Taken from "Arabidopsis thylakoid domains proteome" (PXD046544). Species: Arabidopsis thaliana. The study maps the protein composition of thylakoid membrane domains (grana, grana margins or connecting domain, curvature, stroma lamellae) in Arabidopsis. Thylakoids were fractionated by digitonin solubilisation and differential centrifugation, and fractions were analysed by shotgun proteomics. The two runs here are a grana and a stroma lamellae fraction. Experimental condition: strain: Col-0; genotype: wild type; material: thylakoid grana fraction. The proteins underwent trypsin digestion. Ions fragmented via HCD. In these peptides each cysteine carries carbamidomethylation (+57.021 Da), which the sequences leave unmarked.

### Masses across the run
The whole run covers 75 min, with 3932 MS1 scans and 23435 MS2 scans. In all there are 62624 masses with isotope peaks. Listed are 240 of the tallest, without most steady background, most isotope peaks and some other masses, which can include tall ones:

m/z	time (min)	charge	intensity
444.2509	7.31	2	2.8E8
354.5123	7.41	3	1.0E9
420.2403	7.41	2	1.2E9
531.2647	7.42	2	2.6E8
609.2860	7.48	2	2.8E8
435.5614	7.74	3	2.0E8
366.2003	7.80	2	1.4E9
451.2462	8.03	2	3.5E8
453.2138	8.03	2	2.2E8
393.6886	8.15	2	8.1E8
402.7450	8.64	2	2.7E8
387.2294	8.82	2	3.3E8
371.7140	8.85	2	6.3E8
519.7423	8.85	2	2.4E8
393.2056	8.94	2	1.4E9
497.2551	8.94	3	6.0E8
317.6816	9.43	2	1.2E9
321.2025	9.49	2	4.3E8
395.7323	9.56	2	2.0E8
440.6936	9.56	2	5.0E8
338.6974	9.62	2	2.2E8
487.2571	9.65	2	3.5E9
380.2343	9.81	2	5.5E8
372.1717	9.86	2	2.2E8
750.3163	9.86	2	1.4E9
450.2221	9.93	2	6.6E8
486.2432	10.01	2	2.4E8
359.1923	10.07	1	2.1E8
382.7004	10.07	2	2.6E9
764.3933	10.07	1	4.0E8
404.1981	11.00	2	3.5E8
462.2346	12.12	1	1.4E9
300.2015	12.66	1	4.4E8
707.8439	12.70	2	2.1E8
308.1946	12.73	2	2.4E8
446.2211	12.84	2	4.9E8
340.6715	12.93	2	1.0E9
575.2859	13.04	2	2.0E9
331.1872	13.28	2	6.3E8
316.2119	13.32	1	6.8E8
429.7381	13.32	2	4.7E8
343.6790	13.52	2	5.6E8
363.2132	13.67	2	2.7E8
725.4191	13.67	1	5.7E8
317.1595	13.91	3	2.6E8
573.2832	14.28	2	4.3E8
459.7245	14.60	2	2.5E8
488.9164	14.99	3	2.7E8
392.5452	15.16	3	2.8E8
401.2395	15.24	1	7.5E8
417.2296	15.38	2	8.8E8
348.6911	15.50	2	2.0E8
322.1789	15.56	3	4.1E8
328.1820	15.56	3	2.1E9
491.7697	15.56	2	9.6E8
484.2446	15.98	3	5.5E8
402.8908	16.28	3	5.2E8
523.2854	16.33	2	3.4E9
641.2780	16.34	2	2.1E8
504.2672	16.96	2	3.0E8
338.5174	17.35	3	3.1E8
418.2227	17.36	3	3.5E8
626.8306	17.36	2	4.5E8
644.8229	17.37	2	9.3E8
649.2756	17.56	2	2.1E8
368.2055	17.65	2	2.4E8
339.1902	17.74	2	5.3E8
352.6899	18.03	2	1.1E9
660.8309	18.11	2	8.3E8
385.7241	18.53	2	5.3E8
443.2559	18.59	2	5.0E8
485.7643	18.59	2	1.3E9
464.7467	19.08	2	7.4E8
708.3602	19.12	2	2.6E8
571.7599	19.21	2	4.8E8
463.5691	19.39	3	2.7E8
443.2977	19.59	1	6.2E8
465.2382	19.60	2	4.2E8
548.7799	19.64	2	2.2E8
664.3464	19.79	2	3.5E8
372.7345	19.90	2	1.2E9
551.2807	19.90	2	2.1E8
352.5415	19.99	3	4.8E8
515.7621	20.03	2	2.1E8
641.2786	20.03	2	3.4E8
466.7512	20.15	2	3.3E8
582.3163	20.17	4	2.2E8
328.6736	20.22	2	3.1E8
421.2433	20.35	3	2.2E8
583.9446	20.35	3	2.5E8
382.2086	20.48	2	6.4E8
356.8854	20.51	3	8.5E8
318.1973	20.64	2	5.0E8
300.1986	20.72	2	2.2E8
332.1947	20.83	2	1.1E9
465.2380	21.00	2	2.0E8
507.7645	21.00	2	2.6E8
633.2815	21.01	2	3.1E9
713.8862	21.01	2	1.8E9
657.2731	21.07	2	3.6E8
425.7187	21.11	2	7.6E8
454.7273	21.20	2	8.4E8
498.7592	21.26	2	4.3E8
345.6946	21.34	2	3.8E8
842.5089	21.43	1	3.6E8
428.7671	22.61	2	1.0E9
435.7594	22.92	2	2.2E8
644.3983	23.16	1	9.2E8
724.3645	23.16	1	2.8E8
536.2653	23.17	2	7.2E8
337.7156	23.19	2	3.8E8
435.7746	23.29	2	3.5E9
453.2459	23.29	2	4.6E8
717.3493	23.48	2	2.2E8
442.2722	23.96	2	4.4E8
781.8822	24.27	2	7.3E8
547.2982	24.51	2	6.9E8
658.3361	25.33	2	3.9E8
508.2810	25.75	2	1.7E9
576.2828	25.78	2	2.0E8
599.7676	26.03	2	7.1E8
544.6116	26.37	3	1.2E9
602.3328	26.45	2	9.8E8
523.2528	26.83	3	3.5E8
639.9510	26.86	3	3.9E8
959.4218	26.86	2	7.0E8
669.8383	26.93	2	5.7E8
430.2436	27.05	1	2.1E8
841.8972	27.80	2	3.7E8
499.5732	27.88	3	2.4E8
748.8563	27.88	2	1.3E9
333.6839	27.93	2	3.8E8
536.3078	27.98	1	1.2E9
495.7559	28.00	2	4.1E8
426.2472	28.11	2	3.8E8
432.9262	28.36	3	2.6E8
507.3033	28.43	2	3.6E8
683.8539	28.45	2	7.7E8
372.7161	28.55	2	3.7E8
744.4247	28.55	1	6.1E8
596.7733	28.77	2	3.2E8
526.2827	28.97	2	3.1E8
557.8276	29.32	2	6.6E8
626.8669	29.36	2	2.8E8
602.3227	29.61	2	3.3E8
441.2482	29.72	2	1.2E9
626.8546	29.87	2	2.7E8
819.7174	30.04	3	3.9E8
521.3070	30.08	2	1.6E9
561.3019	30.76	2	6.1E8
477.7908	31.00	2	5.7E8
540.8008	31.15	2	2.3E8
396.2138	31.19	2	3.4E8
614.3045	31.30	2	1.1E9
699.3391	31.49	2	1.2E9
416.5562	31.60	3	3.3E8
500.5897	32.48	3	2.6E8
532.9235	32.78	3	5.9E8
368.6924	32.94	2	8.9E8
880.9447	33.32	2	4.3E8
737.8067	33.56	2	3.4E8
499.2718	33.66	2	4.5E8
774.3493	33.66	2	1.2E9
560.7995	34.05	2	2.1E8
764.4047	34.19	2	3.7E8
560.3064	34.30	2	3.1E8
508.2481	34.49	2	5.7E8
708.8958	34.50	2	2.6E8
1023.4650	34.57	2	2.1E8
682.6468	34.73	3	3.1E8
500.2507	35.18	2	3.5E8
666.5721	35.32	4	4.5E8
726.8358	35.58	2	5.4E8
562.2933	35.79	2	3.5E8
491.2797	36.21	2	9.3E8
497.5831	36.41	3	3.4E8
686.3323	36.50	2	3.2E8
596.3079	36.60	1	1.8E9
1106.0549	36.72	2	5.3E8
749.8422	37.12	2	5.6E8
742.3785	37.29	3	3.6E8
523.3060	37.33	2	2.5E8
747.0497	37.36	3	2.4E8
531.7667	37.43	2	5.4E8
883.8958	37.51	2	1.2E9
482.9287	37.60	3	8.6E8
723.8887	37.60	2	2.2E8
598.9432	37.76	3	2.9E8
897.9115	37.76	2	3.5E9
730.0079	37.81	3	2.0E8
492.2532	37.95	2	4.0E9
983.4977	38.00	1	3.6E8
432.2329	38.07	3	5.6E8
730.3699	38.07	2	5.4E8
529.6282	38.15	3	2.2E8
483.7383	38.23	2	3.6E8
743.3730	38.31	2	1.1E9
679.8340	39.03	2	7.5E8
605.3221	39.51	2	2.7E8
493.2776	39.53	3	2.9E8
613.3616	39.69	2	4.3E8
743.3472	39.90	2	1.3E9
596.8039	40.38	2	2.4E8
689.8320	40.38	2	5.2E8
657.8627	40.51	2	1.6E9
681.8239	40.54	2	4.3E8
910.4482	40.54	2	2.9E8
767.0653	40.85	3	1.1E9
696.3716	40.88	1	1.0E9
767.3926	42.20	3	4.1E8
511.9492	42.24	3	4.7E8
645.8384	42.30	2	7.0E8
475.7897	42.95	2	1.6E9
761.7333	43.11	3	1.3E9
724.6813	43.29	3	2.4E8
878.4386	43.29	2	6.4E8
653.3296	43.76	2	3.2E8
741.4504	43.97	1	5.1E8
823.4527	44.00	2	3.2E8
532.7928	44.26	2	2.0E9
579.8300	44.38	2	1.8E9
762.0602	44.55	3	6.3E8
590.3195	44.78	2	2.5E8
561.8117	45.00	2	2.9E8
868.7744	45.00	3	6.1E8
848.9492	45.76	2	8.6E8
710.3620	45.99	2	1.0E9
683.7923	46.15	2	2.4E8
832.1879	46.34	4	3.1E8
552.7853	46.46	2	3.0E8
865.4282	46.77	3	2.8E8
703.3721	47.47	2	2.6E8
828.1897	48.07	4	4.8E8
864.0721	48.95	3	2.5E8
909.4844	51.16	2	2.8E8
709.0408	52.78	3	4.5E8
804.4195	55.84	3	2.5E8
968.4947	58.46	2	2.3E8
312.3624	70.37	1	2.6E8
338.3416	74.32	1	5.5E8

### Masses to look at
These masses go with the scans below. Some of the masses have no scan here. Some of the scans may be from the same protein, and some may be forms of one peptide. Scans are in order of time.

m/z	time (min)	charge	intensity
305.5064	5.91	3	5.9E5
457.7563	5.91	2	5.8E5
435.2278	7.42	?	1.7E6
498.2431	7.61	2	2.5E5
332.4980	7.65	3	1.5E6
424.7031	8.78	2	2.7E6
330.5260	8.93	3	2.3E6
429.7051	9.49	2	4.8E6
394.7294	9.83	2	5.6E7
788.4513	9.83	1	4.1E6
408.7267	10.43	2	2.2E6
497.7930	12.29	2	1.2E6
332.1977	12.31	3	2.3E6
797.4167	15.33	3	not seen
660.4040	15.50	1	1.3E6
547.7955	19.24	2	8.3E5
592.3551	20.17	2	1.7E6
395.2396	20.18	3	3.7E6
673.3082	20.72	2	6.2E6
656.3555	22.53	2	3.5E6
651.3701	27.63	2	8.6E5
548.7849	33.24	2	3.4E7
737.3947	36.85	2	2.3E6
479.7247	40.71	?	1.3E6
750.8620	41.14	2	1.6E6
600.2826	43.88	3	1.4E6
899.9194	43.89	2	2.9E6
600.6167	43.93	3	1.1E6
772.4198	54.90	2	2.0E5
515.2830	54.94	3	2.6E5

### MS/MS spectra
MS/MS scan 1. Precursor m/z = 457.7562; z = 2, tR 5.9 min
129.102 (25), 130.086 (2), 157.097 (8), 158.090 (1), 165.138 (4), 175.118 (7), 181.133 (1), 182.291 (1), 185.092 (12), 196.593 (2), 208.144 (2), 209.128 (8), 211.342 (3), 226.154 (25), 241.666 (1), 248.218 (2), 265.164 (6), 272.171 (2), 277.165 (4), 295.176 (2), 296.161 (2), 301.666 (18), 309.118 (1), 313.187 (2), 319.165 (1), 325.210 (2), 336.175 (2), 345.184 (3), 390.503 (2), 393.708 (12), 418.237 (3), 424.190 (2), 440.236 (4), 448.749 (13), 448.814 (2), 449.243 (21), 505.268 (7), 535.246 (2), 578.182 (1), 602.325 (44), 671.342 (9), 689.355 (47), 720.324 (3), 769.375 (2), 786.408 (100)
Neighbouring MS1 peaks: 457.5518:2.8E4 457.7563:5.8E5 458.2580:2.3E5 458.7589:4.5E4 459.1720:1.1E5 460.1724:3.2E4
Best hit: KPSPSAATR [99%]
Peaks accounted for:
int. PS-CO	157.097
y1-NH3+	158.090
y1+	175.118
int. PS	185.092
b2-H2O+	208.144
b2-NH3+	209.128
b2+	226.154
b3-H2O+	295.176
b3-NH3+	296.161
y6++	301.666
b3+	313.187
y7-H2O++	336.175
y7++	345.184
y8++	393.708
y4+	418.237
precursor-H2O++	448.749
precursor-NH3++	449.243
y5+	505.268
y6+	602.325
y7-H2O+	671.342
y7+	689.355
y8-NH3+	769.375
y8+	786.408

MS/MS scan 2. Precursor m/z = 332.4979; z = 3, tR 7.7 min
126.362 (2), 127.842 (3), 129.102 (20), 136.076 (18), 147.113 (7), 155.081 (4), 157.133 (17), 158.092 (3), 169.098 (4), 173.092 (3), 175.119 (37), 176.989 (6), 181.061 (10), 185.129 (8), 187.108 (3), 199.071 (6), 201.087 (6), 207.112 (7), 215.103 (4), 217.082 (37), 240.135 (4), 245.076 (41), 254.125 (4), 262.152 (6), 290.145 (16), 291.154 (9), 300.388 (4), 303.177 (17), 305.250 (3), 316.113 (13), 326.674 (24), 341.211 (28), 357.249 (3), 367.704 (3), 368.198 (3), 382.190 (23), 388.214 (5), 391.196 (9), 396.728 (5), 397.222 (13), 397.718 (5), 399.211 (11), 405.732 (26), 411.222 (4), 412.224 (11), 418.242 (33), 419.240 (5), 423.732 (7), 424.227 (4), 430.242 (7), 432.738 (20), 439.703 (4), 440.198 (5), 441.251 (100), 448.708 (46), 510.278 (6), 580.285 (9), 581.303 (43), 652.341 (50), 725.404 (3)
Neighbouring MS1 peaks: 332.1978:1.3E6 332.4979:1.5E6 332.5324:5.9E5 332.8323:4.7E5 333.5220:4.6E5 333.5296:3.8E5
Best hit: VDEAYKDR [99%]
Peaks accounted for:
imm(Y)	136.076
y1-NH3+	158.092
y1+	175.119
a2+	187.108
b2+	215.103
y2+	290.145
y4++	291.154
int. DEA	316.113
y5++	326.674
y6-H2O++	382.190
y6++	391.196
y3+	418.242
y7-H2O++	439.703
y7-NH3++	440.198
y7++	448.708
y4+	581.303
y5+	652.341

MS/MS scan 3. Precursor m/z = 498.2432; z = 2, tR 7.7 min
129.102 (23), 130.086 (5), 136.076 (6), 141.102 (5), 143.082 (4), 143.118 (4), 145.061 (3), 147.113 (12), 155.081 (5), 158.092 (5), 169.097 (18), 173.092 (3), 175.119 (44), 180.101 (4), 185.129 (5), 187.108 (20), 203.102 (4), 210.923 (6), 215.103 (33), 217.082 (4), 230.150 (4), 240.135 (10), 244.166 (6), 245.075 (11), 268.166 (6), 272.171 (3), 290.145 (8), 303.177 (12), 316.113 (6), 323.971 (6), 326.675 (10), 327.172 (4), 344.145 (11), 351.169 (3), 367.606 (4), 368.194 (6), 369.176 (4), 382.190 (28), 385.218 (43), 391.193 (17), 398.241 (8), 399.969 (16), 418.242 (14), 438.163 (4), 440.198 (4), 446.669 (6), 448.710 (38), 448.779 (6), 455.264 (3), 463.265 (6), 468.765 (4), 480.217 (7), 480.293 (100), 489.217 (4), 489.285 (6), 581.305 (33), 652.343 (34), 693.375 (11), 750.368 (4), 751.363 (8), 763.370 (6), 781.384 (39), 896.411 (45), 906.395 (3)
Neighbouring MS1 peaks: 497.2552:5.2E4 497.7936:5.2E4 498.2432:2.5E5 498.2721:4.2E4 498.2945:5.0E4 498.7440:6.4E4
Same neutral mass as scan 2, in a different charge state and at about the same time. Shared peaks include scan 2's y1+, y2+, y3+, y4+, y5+, y5++, y6++ and y7++.
Best hit: VDEAYKDR [99%]
Peaks accounted for:
imm(Y)	136.076
y1-NH3+	158.092
y1+	175.119
a2+	187.108
b2+	215.103
int. DE-CO	217.082
int. DE	245.075
y2+	290.145
int. DEA	316.113
y5++	326.675
b3+	344.145
y6-H2O++	382.190
y6++	391.193
y3+	418.242
y7-NH3++	440.198
y7++	448.710
y4+	581.305
y5+	652.343
y6-H2O+	763.370
y6+	781.384
y7+	896.411

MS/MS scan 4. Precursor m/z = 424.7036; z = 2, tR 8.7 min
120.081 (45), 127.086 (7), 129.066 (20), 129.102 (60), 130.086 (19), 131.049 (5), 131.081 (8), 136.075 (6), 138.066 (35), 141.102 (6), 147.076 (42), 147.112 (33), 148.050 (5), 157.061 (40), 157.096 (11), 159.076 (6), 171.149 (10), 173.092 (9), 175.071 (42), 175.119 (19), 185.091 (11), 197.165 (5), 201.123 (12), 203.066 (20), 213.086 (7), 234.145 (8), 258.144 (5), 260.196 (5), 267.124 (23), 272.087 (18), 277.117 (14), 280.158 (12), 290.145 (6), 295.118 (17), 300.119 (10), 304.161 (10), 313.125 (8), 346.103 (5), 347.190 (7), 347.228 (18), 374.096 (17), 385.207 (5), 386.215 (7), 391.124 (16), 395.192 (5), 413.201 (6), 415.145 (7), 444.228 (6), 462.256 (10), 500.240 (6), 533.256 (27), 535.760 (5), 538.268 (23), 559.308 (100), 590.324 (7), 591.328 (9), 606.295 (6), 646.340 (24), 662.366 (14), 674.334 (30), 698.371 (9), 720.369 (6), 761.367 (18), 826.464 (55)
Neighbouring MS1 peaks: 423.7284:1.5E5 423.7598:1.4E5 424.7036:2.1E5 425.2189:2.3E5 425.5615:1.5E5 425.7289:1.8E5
Best hit: SDLGEAEK [95%]
Peaks accounted for:
y1-H2O+	129.102
y1-NH3+	130.086
y1+	147.112
a2+	175.071
b2+	203.066
y2-H2O+	258.144
y3+	347.190
y5+	533.256
y6+	646.340
y7+	761.367

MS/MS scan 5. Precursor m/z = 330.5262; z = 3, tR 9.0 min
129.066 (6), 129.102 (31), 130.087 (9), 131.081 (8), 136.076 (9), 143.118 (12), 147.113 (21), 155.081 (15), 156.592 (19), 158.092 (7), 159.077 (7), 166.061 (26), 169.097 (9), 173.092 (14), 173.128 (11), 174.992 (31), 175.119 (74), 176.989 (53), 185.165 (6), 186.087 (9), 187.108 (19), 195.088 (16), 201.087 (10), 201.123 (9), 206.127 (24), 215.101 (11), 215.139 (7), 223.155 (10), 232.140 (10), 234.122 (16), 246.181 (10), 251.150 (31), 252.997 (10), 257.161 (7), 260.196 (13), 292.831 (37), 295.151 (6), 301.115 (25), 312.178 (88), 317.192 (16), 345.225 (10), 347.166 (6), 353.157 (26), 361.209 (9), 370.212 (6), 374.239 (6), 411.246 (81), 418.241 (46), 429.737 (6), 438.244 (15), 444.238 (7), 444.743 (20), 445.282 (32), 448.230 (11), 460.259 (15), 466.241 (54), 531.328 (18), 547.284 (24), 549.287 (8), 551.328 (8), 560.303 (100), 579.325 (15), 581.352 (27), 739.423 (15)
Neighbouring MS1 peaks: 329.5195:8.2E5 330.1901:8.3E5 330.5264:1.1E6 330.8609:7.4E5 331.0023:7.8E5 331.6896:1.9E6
Best hit: IHGTGIVHR [99%]
Peaks accounted for:
y2++	156.592
y1-NH3+	158.092
y1+	175.119
y3++	206.127
a2+	223.155
b2+	251.150
y8+++	292.831
y2-NH3+	295.151
y2+	312.178
int. HGTG	353.157
y7-H2O++	361.209
y7++	370.212
y3+	411.246
y8-H2O++	429.737
a5+	438.244
b5-H2O+	448.230
b5+	466.241
a6+	551.328
b6+	579.325
y5+	581.352
y7+	739.423

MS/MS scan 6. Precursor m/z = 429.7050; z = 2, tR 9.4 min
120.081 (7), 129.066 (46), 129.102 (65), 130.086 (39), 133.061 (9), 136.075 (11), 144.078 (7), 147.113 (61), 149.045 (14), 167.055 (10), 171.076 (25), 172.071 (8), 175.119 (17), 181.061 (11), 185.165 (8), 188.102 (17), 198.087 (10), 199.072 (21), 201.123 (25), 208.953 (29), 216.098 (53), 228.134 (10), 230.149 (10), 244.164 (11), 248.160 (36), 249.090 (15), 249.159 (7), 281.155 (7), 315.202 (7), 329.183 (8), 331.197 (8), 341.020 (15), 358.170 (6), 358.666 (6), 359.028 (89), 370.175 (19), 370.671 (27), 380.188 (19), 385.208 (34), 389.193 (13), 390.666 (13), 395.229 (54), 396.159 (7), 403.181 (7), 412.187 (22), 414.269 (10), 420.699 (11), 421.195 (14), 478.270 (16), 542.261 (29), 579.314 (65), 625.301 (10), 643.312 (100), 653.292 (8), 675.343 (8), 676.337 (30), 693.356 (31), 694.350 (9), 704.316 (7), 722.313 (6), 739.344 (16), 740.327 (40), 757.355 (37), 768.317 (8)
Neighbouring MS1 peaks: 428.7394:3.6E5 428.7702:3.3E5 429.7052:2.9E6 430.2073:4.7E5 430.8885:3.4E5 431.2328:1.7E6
Best hit: TNTM(+15.99)FTK [99%]
Peaks accounted for:
imm(F)	120.081
y1-H2O+	129.102
y1-NH3+	130.086
y1+	147.113
a2+	188.102
b2-H2O+	198.087
b2-NH3+	199.072
b2+	216.098
y2-H2O+	230.149
y2+	248.160
int. TM(+15.99)	249.090
y6-H2O++	370.175
y6-NH3++	370.671
y3+	395.229
int. TM(+15.99)F	396.159
precursor-H2O++	420.699
precursor-NH3++	421.195
y4+	542.261
y5-CH4SO+	579.314
y5-H2O+	625.301
y5+	643.312
y6-CH4SO+	693.356
y6-H2O+	739.344
y6-NH3+	740.327
y6+	757.355

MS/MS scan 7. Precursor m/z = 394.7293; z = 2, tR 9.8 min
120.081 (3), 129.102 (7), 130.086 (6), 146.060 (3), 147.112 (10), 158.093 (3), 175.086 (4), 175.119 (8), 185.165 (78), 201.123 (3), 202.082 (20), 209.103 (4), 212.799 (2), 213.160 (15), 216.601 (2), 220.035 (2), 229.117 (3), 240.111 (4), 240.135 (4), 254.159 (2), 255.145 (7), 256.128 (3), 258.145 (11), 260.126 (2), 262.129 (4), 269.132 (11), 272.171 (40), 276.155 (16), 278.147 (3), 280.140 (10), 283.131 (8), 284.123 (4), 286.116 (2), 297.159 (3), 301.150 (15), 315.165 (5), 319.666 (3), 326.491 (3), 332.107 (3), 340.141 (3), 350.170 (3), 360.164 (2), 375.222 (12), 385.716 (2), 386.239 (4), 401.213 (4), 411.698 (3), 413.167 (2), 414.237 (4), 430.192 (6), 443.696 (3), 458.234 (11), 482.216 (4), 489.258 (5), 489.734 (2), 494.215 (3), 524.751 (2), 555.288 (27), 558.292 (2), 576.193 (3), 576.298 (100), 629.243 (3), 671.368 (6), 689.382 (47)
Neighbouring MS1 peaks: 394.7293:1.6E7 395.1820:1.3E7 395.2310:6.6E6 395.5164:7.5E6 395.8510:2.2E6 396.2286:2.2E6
Best hit: VLSNVEK [99%]
Peaks accounted for:
y1-H2O+	129.102
y1-NH3+	130.086
y1+	147.112
a2+	185.165
int. LS	201.123
int. SN	202.082
b2+	213.160
int. VE	229.117
y2-H2O+	258.145
y2+	276.155
y5-NH3++	280.140
int. SNV	301.150
int. LSN	315.165
y3+	375.222
a4+	386.239
b4+	414.237
int. SNVE	430.192
y5-H2O+	558.292
y5+	576.298
y6-H2O+	671.368
y6+	689.382

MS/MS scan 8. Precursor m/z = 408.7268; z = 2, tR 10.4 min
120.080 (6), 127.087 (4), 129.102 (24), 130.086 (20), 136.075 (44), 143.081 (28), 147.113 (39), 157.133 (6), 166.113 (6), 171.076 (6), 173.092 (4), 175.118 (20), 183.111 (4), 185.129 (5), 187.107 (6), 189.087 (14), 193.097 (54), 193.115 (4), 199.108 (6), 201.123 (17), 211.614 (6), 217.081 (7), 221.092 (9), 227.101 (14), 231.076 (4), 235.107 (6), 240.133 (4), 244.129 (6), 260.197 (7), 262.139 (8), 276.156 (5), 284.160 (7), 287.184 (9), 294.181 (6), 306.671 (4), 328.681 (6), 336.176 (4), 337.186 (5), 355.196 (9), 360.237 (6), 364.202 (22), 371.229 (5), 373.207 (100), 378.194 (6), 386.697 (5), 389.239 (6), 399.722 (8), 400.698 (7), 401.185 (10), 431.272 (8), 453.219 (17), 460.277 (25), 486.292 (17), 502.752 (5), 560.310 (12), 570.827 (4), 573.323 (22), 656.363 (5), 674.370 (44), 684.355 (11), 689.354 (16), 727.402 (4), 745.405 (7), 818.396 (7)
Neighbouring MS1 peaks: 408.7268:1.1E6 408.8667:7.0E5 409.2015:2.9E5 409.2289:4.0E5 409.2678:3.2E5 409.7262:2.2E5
Best hit: AATSLPEK [99%]
Peaks accounted for:
y1-H2O+	129.102
y1-NH3+	130.086
b2+	143.081
y1+	147.113
int. TS-H2O	171.076
int. AT	173.092
int. SL-H2O	183.111
int. TS	189.087
int. PE-CO	199.108
int. SL	201.123
int. PE	227.101
b3+	244.129
y2+	276.156
y6-H2O++	328.681
y3-H2O+	355.196
y7-H2O++	364.202
y3+	373.207
precursor-H2O++	399.722
y4+	486.292
y5+	573.323
y6-H2O+	656.363
y6+	674.370
y7-H2O+	727.402
y7+	745.405
Further peaks fit a co-eluting peptide: GYVSEEEAGKR (3+, m/z 408.87): y1+ 175.118, b2+ 221.092, y3+ 360.237, y4+ 431.272, y6+ 689.354, y7+ 818.396

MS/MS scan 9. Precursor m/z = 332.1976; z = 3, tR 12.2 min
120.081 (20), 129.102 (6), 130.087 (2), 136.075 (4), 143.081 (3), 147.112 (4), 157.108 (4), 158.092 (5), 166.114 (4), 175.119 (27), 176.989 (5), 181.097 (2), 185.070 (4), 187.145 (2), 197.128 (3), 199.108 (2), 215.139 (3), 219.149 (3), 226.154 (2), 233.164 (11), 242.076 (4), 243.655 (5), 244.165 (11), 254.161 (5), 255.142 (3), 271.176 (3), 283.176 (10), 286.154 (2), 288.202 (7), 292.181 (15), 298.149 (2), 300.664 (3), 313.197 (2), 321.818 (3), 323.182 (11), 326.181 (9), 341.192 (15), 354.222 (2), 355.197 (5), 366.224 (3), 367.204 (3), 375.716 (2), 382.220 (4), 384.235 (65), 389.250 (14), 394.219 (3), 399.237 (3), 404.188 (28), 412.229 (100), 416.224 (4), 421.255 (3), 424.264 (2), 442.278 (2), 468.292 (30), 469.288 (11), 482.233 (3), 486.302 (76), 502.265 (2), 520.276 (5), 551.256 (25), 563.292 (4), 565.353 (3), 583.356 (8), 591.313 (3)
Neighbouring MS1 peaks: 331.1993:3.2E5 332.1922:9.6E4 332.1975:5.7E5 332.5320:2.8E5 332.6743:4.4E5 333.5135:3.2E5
Best hit: RPSAPPTLR [99%]
Peaks accounted for:
y1-H2O+	157.108
y1-NH3+	158.092
y1+	175.119
int. PT-H2O	181.097
int. TL-CO	187.145
int. TL-H2O	197.128
int. PT	199.108
int. TL	215.139
y4++	243.655
b2+	254.161
b5++	255.142
y2-NH3+	271.176
y5-H2O++	283.176
y2+	288.202
y5++	292.181
a3+	313.197
b3-H2O+	323.182
b3+	341.192
a4+	384.235
y3+	389.250
b4-H2O+	394.219
b4+	412.229
y4-H2O+	468.292
y4+	486.302
y5+	583.356

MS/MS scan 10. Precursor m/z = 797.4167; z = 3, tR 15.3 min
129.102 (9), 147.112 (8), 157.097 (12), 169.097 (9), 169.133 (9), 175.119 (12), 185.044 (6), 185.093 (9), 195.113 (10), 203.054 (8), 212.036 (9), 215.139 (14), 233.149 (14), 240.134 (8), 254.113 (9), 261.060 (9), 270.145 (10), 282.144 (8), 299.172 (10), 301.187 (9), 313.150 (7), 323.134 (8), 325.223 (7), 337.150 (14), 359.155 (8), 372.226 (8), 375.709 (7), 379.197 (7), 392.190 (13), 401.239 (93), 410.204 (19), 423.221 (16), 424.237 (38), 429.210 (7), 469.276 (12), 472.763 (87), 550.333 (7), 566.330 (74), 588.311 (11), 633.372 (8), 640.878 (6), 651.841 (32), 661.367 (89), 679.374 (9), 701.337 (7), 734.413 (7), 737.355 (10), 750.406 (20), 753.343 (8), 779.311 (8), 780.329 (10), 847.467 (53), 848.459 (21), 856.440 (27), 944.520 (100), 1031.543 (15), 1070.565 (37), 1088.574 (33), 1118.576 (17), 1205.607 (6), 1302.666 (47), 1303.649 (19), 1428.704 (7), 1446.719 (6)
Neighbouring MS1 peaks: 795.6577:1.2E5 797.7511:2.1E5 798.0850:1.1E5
Best hit: EPQKPVPPSQPSSSPPPSPPPQK [99%]
Peaks accounted for:
y1-H2O+	129.102
y1+	147.112
int. PS-CO	157.097
int. PS	185.093
int. PP	195.113
b5-NH3++	282.144
int. PSQ	313.150
int. KPV	325.223
b3-H2O+	337.150
int. PSSS	359.155
y3+	372.226
y7++	375.709
int. SPPP	379.197
int. PPSQ	410.204
y8++	424.237
y4+	469.276
y9++	472.763
int. PQKPV	550.333
y5+	566.330
y13++	651.841
b6-H2O+	661.367
b6+	679.374
y7+	750.406
y8+	847.467
y17++	856.440
y9+	944.520
y10+	1031.543
b10-H2O+	1070.565
b10+	1088.574
y11+	1118.576
y12+	1205.607
y13+	1302.666
b14-H2O+	1428.704
b14+	1446.719

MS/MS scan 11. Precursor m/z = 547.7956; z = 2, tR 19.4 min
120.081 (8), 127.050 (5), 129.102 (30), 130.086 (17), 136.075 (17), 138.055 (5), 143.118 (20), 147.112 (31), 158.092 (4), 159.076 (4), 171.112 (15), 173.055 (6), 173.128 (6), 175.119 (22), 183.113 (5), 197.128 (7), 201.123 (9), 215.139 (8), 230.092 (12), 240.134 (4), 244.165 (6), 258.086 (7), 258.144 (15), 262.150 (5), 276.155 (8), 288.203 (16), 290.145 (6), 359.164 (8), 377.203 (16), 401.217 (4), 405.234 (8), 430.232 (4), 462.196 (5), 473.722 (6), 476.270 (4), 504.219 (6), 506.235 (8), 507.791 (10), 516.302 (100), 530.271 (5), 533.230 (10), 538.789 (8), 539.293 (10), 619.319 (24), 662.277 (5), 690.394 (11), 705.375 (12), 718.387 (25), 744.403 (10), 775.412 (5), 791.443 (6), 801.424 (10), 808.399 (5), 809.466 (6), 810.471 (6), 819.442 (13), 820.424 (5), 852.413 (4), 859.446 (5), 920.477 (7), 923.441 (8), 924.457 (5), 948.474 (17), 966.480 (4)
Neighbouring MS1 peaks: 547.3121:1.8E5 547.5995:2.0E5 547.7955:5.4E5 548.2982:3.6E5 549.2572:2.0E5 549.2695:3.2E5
Best hit: RSDFLVTEK [99%]
Peaks accounted for:
imm(F)	120.081
y1-H2O+	129.102
y1-NH3+	130.086
y1+	147.112
y2-H2O+	258.144
y2+	276.155
b3+	359.164
y3+	377.203
b7-H2O++	401.217
y4+	476.270
b4+	506.235
precursor-H2O++	538.789
precursor-H2O++ isotope	539.293
b5+	619.319
a6+	690.394
b6+	718.387
a7+	791.443
b7-H2O+	801.424
b7+	819.442
y8-H2O+	920.477
b8+	948.474

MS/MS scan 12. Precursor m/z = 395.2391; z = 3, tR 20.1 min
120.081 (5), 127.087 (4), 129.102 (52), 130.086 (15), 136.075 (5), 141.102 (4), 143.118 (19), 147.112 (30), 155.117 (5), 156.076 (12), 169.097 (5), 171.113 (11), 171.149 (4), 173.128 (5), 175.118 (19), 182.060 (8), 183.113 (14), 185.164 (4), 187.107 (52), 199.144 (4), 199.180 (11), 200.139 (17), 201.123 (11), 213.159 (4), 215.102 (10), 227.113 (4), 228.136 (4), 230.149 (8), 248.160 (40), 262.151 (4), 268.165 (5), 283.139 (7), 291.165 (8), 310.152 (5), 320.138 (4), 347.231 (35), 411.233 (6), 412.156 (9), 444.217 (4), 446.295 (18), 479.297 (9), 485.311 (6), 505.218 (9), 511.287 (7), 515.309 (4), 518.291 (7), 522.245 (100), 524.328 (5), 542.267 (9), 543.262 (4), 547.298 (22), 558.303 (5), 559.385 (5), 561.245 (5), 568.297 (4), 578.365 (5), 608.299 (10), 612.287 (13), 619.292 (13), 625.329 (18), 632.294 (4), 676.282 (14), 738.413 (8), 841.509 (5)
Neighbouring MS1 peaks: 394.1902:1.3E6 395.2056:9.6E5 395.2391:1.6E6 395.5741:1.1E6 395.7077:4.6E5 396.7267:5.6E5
Best hit: DVKPANLVVTK [99%]
Peaks accounted for:
y1-H2O+	129.102
y1-NH3+	130.086
y1+	147.112
a2+	187.107
b2+	215.102
y2-H2O+	230.149
y2+	248.160
int. PAN	283.139
y3+	347.231
int. KPAN	411.233
y4+	446.295
y9++	485.311
b5+	511.287
y5+	559.385
b6-NH3+	608.299
b6+	625.329
b7+	738.413
y8+	841.509

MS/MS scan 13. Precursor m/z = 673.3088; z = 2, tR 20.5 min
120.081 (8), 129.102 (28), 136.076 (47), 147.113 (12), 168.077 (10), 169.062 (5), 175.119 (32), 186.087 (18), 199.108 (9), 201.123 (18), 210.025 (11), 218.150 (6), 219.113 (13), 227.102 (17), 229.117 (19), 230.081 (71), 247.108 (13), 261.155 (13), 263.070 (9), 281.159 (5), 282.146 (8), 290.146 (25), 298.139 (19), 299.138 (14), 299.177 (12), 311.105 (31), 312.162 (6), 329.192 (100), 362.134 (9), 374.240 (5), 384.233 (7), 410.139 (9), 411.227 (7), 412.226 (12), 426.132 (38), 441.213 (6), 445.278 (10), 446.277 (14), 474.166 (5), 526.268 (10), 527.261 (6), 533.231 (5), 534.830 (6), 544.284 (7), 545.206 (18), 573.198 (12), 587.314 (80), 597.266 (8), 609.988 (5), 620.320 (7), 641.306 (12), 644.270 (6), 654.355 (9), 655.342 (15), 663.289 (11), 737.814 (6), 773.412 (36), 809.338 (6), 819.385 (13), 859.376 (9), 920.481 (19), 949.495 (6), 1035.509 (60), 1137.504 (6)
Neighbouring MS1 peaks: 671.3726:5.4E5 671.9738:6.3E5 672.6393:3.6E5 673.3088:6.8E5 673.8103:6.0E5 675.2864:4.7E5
Best hit: YM(+15.99)DFVSPGSQAK [99%]
Peaks accounted for:
imm(F)	120.081
y1-H2O+	129.102
imm(Y)	136.076
y1+	147.113
y2-NH3+	201.123
y2+	218.150
b2-CH4SO+	247.108
b2+	311.105
b3-CH4SO+	362.134
int. M(+15.99)DF	410.139
b3+	426.132
a4+	545.206
b4+	573.198
y6+	587.314
precursor-CH4SO++	641.306
y8+	773.412
y9+	920.481
y10+	1035.509

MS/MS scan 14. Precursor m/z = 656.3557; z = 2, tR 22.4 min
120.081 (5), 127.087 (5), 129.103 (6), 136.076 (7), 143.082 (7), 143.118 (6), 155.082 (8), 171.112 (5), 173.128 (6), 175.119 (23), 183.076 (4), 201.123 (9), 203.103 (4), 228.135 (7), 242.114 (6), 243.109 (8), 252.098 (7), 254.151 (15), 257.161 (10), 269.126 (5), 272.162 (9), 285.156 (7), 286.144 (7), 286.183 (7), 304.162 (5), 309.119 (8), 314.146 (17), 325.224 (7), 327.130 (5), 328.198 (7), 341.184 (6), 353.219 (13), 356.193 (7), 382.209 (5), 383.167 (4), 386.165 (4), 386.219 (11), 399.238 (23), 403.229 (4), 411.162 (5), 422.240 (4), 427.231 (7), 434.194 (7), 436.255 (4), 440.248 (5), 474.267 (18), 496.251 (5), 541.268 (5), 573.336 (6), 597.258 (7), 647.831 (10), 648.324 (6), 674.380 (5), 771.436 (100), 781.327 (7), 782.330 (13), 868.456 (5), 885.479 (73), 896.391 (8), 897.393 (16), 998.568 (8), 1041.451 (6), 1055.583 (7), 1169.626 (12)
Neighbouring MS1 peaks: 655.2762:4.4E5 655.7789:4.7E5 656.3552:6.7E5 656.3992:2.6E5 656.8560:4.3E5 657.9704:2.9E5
Best hit: AAGGGINPTVAVER [99%]
Peaks accounted for:
b2+	143.082
int. GI-CO	143.118
int. GI	171.112
int. TV-CO	173.128
y1+	175.119
int. TV	201.123
int. IN	228.135
int. AGGG	243.109
int. TVA-H2O	254.151
int. TVA	272.162
int. GIN	285.156
y2+	304.162
b5+	314.146
int. GINP	382.209
y7++	386.219
a6+	399.238
y3+	403.229
b6+	427.231
y4+	474.267
b7+	541.268
y5+	573.336
y6+	674.380
y7+	771.436
y8-NH3+	868.456
y8+	885.479
y9+	998.568
y10+	1055.583
y12+	1169.626

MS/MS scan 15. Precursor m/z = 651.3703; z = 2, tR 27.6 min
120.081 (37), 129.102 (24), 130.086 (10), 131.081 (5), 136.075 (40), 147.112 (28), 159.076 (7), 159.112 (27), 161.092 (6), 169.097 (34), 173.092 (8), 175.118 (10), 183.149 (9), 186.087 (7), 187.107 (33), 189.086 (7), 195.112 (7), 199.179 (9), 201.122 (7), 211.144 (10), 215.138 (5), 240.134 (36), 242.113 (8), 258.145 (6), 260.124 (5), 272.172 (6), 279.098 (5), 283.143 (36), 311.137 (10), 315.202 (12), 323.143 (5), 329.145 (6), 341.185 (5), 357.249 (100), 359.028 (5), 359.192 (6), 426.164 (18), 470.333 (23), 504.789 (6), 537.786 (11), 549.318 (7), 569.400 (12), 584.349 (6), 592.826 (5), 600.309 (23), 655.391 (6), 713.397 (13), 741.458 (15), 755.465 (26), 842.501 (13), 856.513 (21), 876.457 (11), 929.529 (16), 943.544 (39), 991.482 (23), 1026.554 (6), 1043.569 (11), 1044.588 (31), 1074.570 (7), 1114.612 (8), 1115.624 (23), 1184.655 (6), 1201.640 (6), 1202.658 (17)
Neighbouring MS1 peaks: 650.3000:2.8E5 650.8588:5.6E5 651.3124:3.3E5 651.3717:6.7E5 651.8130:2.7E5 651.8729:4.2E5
Best hit: VSATSTGEVLPIK [99%]
Peaks accounted for:
y1-H2O+	129.102
y1-NH3+	130.086
int. SA-CO	131.081
y1+	147.112
int. SA	159.076
a2+	159.112
int. TS-CO	161.092
b2-H2O+	169.097
int. AT	173.092
int. LP-CO	183.149
b2+	187.107
int. TS	189.086
int. LP	211.144
b3-H2O+	240.134
int. SAT-H2O	242.113
b3+	258.145
int. SAT	260.124
b4-H2O+	341.185
y3+	357.249
b4+	359.192
y4+	470.333
y11-H2O++	549.318
y5+	569.400
y12-H2O++	592.826
y7+	755.465
y8+	856.513
y9+	943.544
y10+	1044.588
y11+	1115.624
y12-H2O+	1184.655
y12+	1202.658

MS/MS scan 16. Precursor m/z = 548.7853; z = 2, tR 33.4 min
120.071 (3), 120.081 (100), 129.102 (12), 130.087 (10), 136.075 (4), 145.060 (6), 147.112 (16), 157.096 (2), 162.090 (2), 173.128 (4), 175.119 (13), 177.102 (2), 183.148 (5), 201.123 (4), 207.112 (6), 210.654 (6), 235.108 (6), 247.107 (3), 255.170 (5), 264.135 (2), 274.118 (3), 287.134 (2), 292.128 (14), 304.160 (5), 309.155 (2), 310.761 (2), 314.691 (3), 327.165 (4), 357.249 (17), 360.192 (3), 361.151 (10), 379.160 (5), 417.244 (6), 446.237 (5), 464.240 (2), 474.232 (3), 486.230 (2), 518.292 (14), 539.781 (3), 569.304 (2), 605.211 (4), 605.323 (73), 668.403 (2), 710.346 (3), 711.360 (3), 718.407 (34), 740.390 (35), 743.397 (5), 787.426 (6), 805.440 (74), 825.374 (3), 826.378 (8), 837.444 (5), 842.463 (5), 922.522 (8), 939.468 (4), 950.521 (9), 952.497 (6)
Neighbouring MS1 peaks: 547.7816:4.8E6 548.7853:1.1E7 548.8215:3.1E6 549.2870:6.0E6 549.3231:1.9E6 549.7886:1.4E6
Best hit: SGFSLSTIER [99%]
Peaks accounted for:
imm(F)	120.081
b2+	145.060
int. SL-CO	173.128
y1+	175.119
int. SL	201.123
int. FS-CO	207.112
int. FS	235.108
a3+	264.135
b3-H2O+	274.118
y2-NH3+	287.134
b3+	292.128
y2+	304.160
b4-H2O+	361.151
b4+	379.160
y3+	417.244
b5-H2O+	474.232
y4+	518.292
precursor-H2O++	539.781
y5+	605.323
y6+	718.407
y7-H2O+	787.426
y7+	805.440
y8+	952.497

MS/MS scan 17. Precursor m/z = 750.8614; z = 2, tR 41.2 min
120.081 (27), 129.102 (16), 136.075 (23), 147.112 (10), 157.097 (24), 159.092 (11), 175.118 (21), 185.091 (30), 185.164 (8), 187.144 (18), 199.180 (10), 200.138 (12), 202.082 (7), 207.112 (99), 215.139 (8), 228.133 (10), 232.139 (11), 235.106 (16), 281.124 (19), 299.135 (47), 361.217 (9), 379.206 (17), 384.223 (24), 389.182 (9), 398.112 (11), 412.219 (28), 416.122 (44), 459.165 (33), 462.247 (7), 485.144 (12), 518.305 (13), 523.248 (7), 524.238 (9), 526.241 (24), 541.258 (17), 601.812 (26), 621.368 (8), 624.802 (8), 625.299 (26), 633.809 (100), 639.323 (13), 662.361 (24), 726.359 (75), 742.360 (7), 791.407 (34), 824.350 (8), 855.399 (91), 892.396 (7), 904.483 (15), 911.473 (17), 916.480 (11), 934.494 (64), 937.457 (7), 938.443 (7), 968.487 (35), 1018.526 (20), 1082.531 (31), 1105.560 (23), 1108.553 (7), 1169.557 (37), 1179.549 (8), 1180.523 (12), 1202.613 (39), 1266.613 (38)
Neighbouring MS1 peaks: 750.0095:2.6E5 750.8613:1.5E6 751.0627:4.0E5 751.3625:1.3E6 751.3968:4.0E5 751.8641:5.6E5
Best hit: SFPSNLESIM(+15.99)FGR [99%]
Peaks accounted for:
imm(F)	120.081
int. PS-CO	157.097
y1+	175.118
int. PS	185.091
int. NL-CO	200.138
int. SN	202.082
a2+	207.112
int. NL	228.133
y2+	232.139
b2+	235.106
int. PSN-H2O	281.124
int. PSN	299.135
y3+	379.206
int. PSNL	412.219
y4-CH4SO+	462.247
y4+	526.241
int. PSNLE	541.258
y11-CH4SO++	601.812
y11-H2O++	624.802
y11-NH3++	625.299
y11++	633.809
y5+	639.323
y6-CH4SO+	662.361
y6+	726.359
y7-CH4SO+	791.407
y7+	855.399
y8-CH4SO+	904.483
y8+	968.487
y9-CH4SO+	1018.526
y9+	1082.531
y10-CH4SO+	1105.560
y10+	1169.557
y11-CH4SO+	1202.613
y11+	1266.613

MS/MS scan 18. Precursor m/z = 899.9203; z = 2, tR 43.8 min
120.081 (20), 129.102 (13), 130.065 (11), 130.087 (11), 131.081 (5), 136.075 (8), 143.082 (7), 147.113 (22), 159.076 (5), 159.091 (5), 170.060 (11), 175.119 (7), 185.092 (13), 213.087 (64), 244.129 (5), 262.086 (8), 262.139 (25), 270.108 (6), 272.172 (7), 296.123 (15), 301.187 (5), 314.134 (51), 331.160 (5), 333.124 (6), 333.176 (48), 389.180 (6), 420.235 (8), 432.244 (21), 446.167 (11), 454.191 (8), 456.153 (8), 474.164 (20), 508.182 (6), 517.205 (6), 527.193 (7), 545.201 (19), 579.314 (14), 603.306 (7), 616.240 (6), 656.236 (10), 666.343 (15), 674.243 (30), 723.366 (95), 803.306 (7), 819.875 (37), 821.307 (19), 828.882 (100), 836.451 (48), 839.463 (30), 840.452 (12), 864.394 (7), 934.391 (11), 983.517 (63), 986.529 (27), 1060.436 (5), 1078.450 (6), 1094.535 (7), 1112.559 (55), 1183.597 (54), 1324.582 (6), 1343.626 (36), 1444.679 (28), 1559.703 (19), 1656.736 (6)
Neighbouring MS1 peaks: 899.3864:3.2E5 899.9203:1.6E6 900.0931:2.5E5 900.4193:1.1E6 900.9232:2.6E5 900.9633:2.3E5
Best hit: AAPDTCAEFLGSFVADK [99%]
Peaks accounted for:
imm(F)	120.081
y1-H2O+	129.102
y1-NH3+	130.087
b2+	143.082
y1+	147.113
int. PD-CO	185.092
int. PD	213.087
y2-H2O+	244.129
int. TC	262.086
y2+	262.139
int. PDT-H2O	296.123
int. PDT	314.134
int. TCA	333.124
y3+	333.176
y4+	432.244
int. PDTC	474.164
int. CAEF	508.182
int. PDTCA	545.201
y5+	579.314
b6+	616.240
y6+	666.343
int. PDTCAE	674.243
y7+	723.366
y15-H2O++	819.875
y15++	828.882
y8+	836.451
y16++	864.394
y9+	983.517
y10+	1112.559
y11+	1183.597
y12+	1343.626
y13+	1444.679
y14+	1559.703

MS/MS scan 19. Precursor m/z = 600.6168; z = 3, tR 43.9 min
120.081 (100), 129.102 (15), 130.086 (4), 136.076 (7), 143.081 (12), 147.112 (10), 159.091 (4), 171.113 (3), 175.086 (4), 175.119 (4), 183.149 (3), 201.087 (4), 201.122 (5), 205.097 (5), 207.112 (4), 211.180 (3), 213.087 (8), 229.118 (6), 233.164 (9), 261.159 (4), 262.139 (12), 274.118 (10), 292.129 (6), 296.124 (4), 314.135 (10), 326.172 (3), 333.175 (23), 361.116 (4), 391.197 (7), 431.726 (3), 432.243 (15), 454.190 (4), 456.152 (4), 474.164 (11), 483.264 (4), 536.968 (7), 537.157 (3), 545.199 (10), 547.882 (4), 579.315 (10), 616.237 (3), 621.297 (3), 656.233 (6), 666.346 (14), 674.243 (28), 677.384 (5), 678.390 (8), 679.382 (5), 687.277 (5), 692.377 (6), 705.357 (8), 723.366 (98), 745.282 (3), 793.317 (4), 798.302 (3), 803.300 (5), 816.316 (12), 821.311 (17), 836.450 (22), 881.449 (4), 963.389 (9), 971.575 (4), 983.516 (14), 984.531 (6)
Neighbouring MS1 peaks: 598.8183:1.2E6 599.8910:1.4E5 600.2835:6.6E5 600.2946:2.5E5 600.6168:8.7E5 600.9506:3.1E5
Best hit: AAPDTCAEFLGSFVADK at M+1 [99%]
Peaks accounted for:
imm(F)	120.081
y1-H2O+	129.102
y1-NH3+	130.086
b2+	143.081
y1+	147.112
int. LG	171.113
int. AE	201.087
int. PD	213.087
int. FL-CO	233.164
int. FL	261.159
y2+	262.139
int. GSF-H2O	274.118
int. GSF	292.129
int. PDT-H2O	296.124
int. PDT	314.135
y3+	333.175
int. CAE	361.116
int. GSFV	391.197
y4+	432.243
int. PDTC	474.164
int. PDTCA	545.199
y5+	579.315
b6+	616.237
y6+	666.346
int. PDTCAE	674.243
b7+	687.277
y7-H2O+	705.357
y7+	723.366
b8-H2O+	798.302
b8+	816.316
y8+	836.450
b9+	963.389
y9+	983.516

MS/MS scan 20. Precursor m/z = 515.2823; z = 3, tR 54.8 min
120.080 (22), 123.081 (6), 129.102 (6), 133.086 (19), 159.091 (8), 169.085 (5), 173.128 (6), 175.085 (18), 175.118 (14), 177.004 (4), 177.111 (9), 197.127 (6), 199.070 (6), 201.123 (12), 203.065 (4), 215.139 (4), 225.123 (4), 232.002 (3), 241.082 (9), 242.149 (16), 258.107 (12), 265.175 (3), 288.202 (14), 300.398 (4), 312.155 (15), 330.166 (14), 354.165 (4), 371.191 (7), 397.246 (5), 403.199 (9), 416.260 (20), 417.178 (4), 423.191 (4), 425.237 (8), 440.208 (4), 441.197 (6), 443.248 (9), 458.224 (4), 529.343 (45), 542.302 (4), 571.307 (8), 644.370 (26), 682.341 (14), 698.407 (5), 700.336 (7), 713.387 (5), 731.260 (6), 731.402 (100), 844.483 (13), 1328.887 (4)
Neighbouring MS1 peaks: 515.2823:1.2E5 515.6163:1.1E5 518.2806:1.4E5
Best hit: ESLLQEISDLQLR [99%]
Peaks accounted for:
int. SL-CO	173.128
y1+	175.118
b2-H2O+	199.070
int. SL	201.123
int. SD	203.065
int. LQ	242.149
int. QE	258.107
y4++	265.175
y2+	288.202
b3-H2O+	312.155
b3+	330.166
int. LQE	371.191
y3+	416.260
b4-H2O+	425.237
b4+	443.248
int. QEIS	458.224
y4+	529.343
b5+	571.307
y5+	644.370
b6-H2O+	682.341
y6-H2O+	713.387
y6+	731.402
y7+	844.483

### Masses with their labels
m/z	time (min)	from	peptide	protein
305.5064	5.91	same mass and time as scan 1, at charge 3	KPSPSAATR	RIQ1
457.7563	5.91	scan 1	KPSPSAATR	RIQ1
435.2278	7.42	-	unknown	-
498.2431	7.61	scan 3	VDEAYKDR	PHS2
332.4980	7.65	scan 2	VDEAYKDR	PHS2
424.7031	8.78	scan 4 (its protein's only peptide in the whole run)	SDLGEAEK	XPT (rests on one peptide)
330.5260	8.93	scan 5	IHGTGIVHR	STN8
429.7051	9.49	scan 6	TNTM(+15.99)FTK	STN8
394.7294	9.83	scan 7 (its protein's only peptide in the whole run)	VLSNVEK	RIQ2 (rests on one peptide)
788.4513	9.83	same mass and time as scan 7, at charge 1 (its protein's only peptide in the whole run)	VLSNVEK	RIQ2 (rests on one peptide)
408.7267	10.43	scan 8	AATSLPEK	PHS2
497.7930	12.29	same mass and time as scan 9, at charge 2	RPSAPPTLR	OHP2
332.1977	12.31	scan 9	RPSAPPTLR	OHP2
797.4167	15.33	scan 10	EPQKPVPPSQPSSSPPPSPPPQK	OHP2
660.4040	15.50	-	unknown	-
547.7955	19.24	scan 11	RSDFLVTEK	STN8
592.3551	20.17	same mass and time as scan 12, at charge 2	DVKPANLVVTK	STN8
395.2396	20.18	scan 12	DVKPANLVVTK	STN8
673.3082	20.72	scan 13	YM(+15.99)DFVSPGSQAK	LHCA5
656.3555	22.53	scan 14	AAGGGINPTVAVER	LHCA5
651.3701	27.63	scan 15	VSATSTGEVLPIK	PSAH1
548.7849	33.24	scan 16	SGFSLSTIER	RIQ1
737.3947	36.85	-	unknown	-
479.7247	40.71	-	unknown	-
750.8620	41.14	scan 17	SFPSNLESIM(+15.99)FGR	STN8
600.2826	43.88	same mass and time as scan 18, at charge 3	AAPDTCAEFLGSFVADK	STN8
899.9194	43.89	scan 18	AAPDTCAEFLGSFVADK	STN8
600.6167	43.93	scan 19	AAPDTCAEFLGSFVADK at M+1	STN8
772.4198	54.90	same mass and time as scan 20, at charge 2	ESLLQEISDLQLR	PTAC5
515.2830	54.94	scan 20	ESLLQEISDLQLR	PTAC5

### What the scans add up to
- Scans 1 and 16: 2 peptides of Wiskott-aldrich syndrome family protein, putative (DUF1118) (RIQ1, Q9SD79). These scans cover residues 19-27 and 67-76 of its 158 residues.
- Scans 2, 3 and 8: 2 peptides of Alpha-glucan phosphorylase 2, cytosolic (PHS2, Q9SD76). These scans cover residues 8-15 and 795-802 of its 841 residues.
- Scans 5, 6, 11, 12, 17, 18 and 19: 6 peptides of Serine/threonine-protein kinase STN8, chloroplastic (STN8, Q9LZV4). These scans cover residues 130-138, 212-235, 258-270 and 299-318 of its 495 residues.
- Scans 9 and 10: 2 peptides of Light-harvesting complex-like protein OHP2, chloroplastic (OHP2, Q9FEC1). These scans cover residues 52-83 of its 172 residues.
- Scans 13 and 14: 2 peptides of Photosystem I chlorophyll a/b-binding protein 5, chloroplastic (LHCA5, Q9C639). These scans cover residues 33-46 and 151-162 of its 256 residues.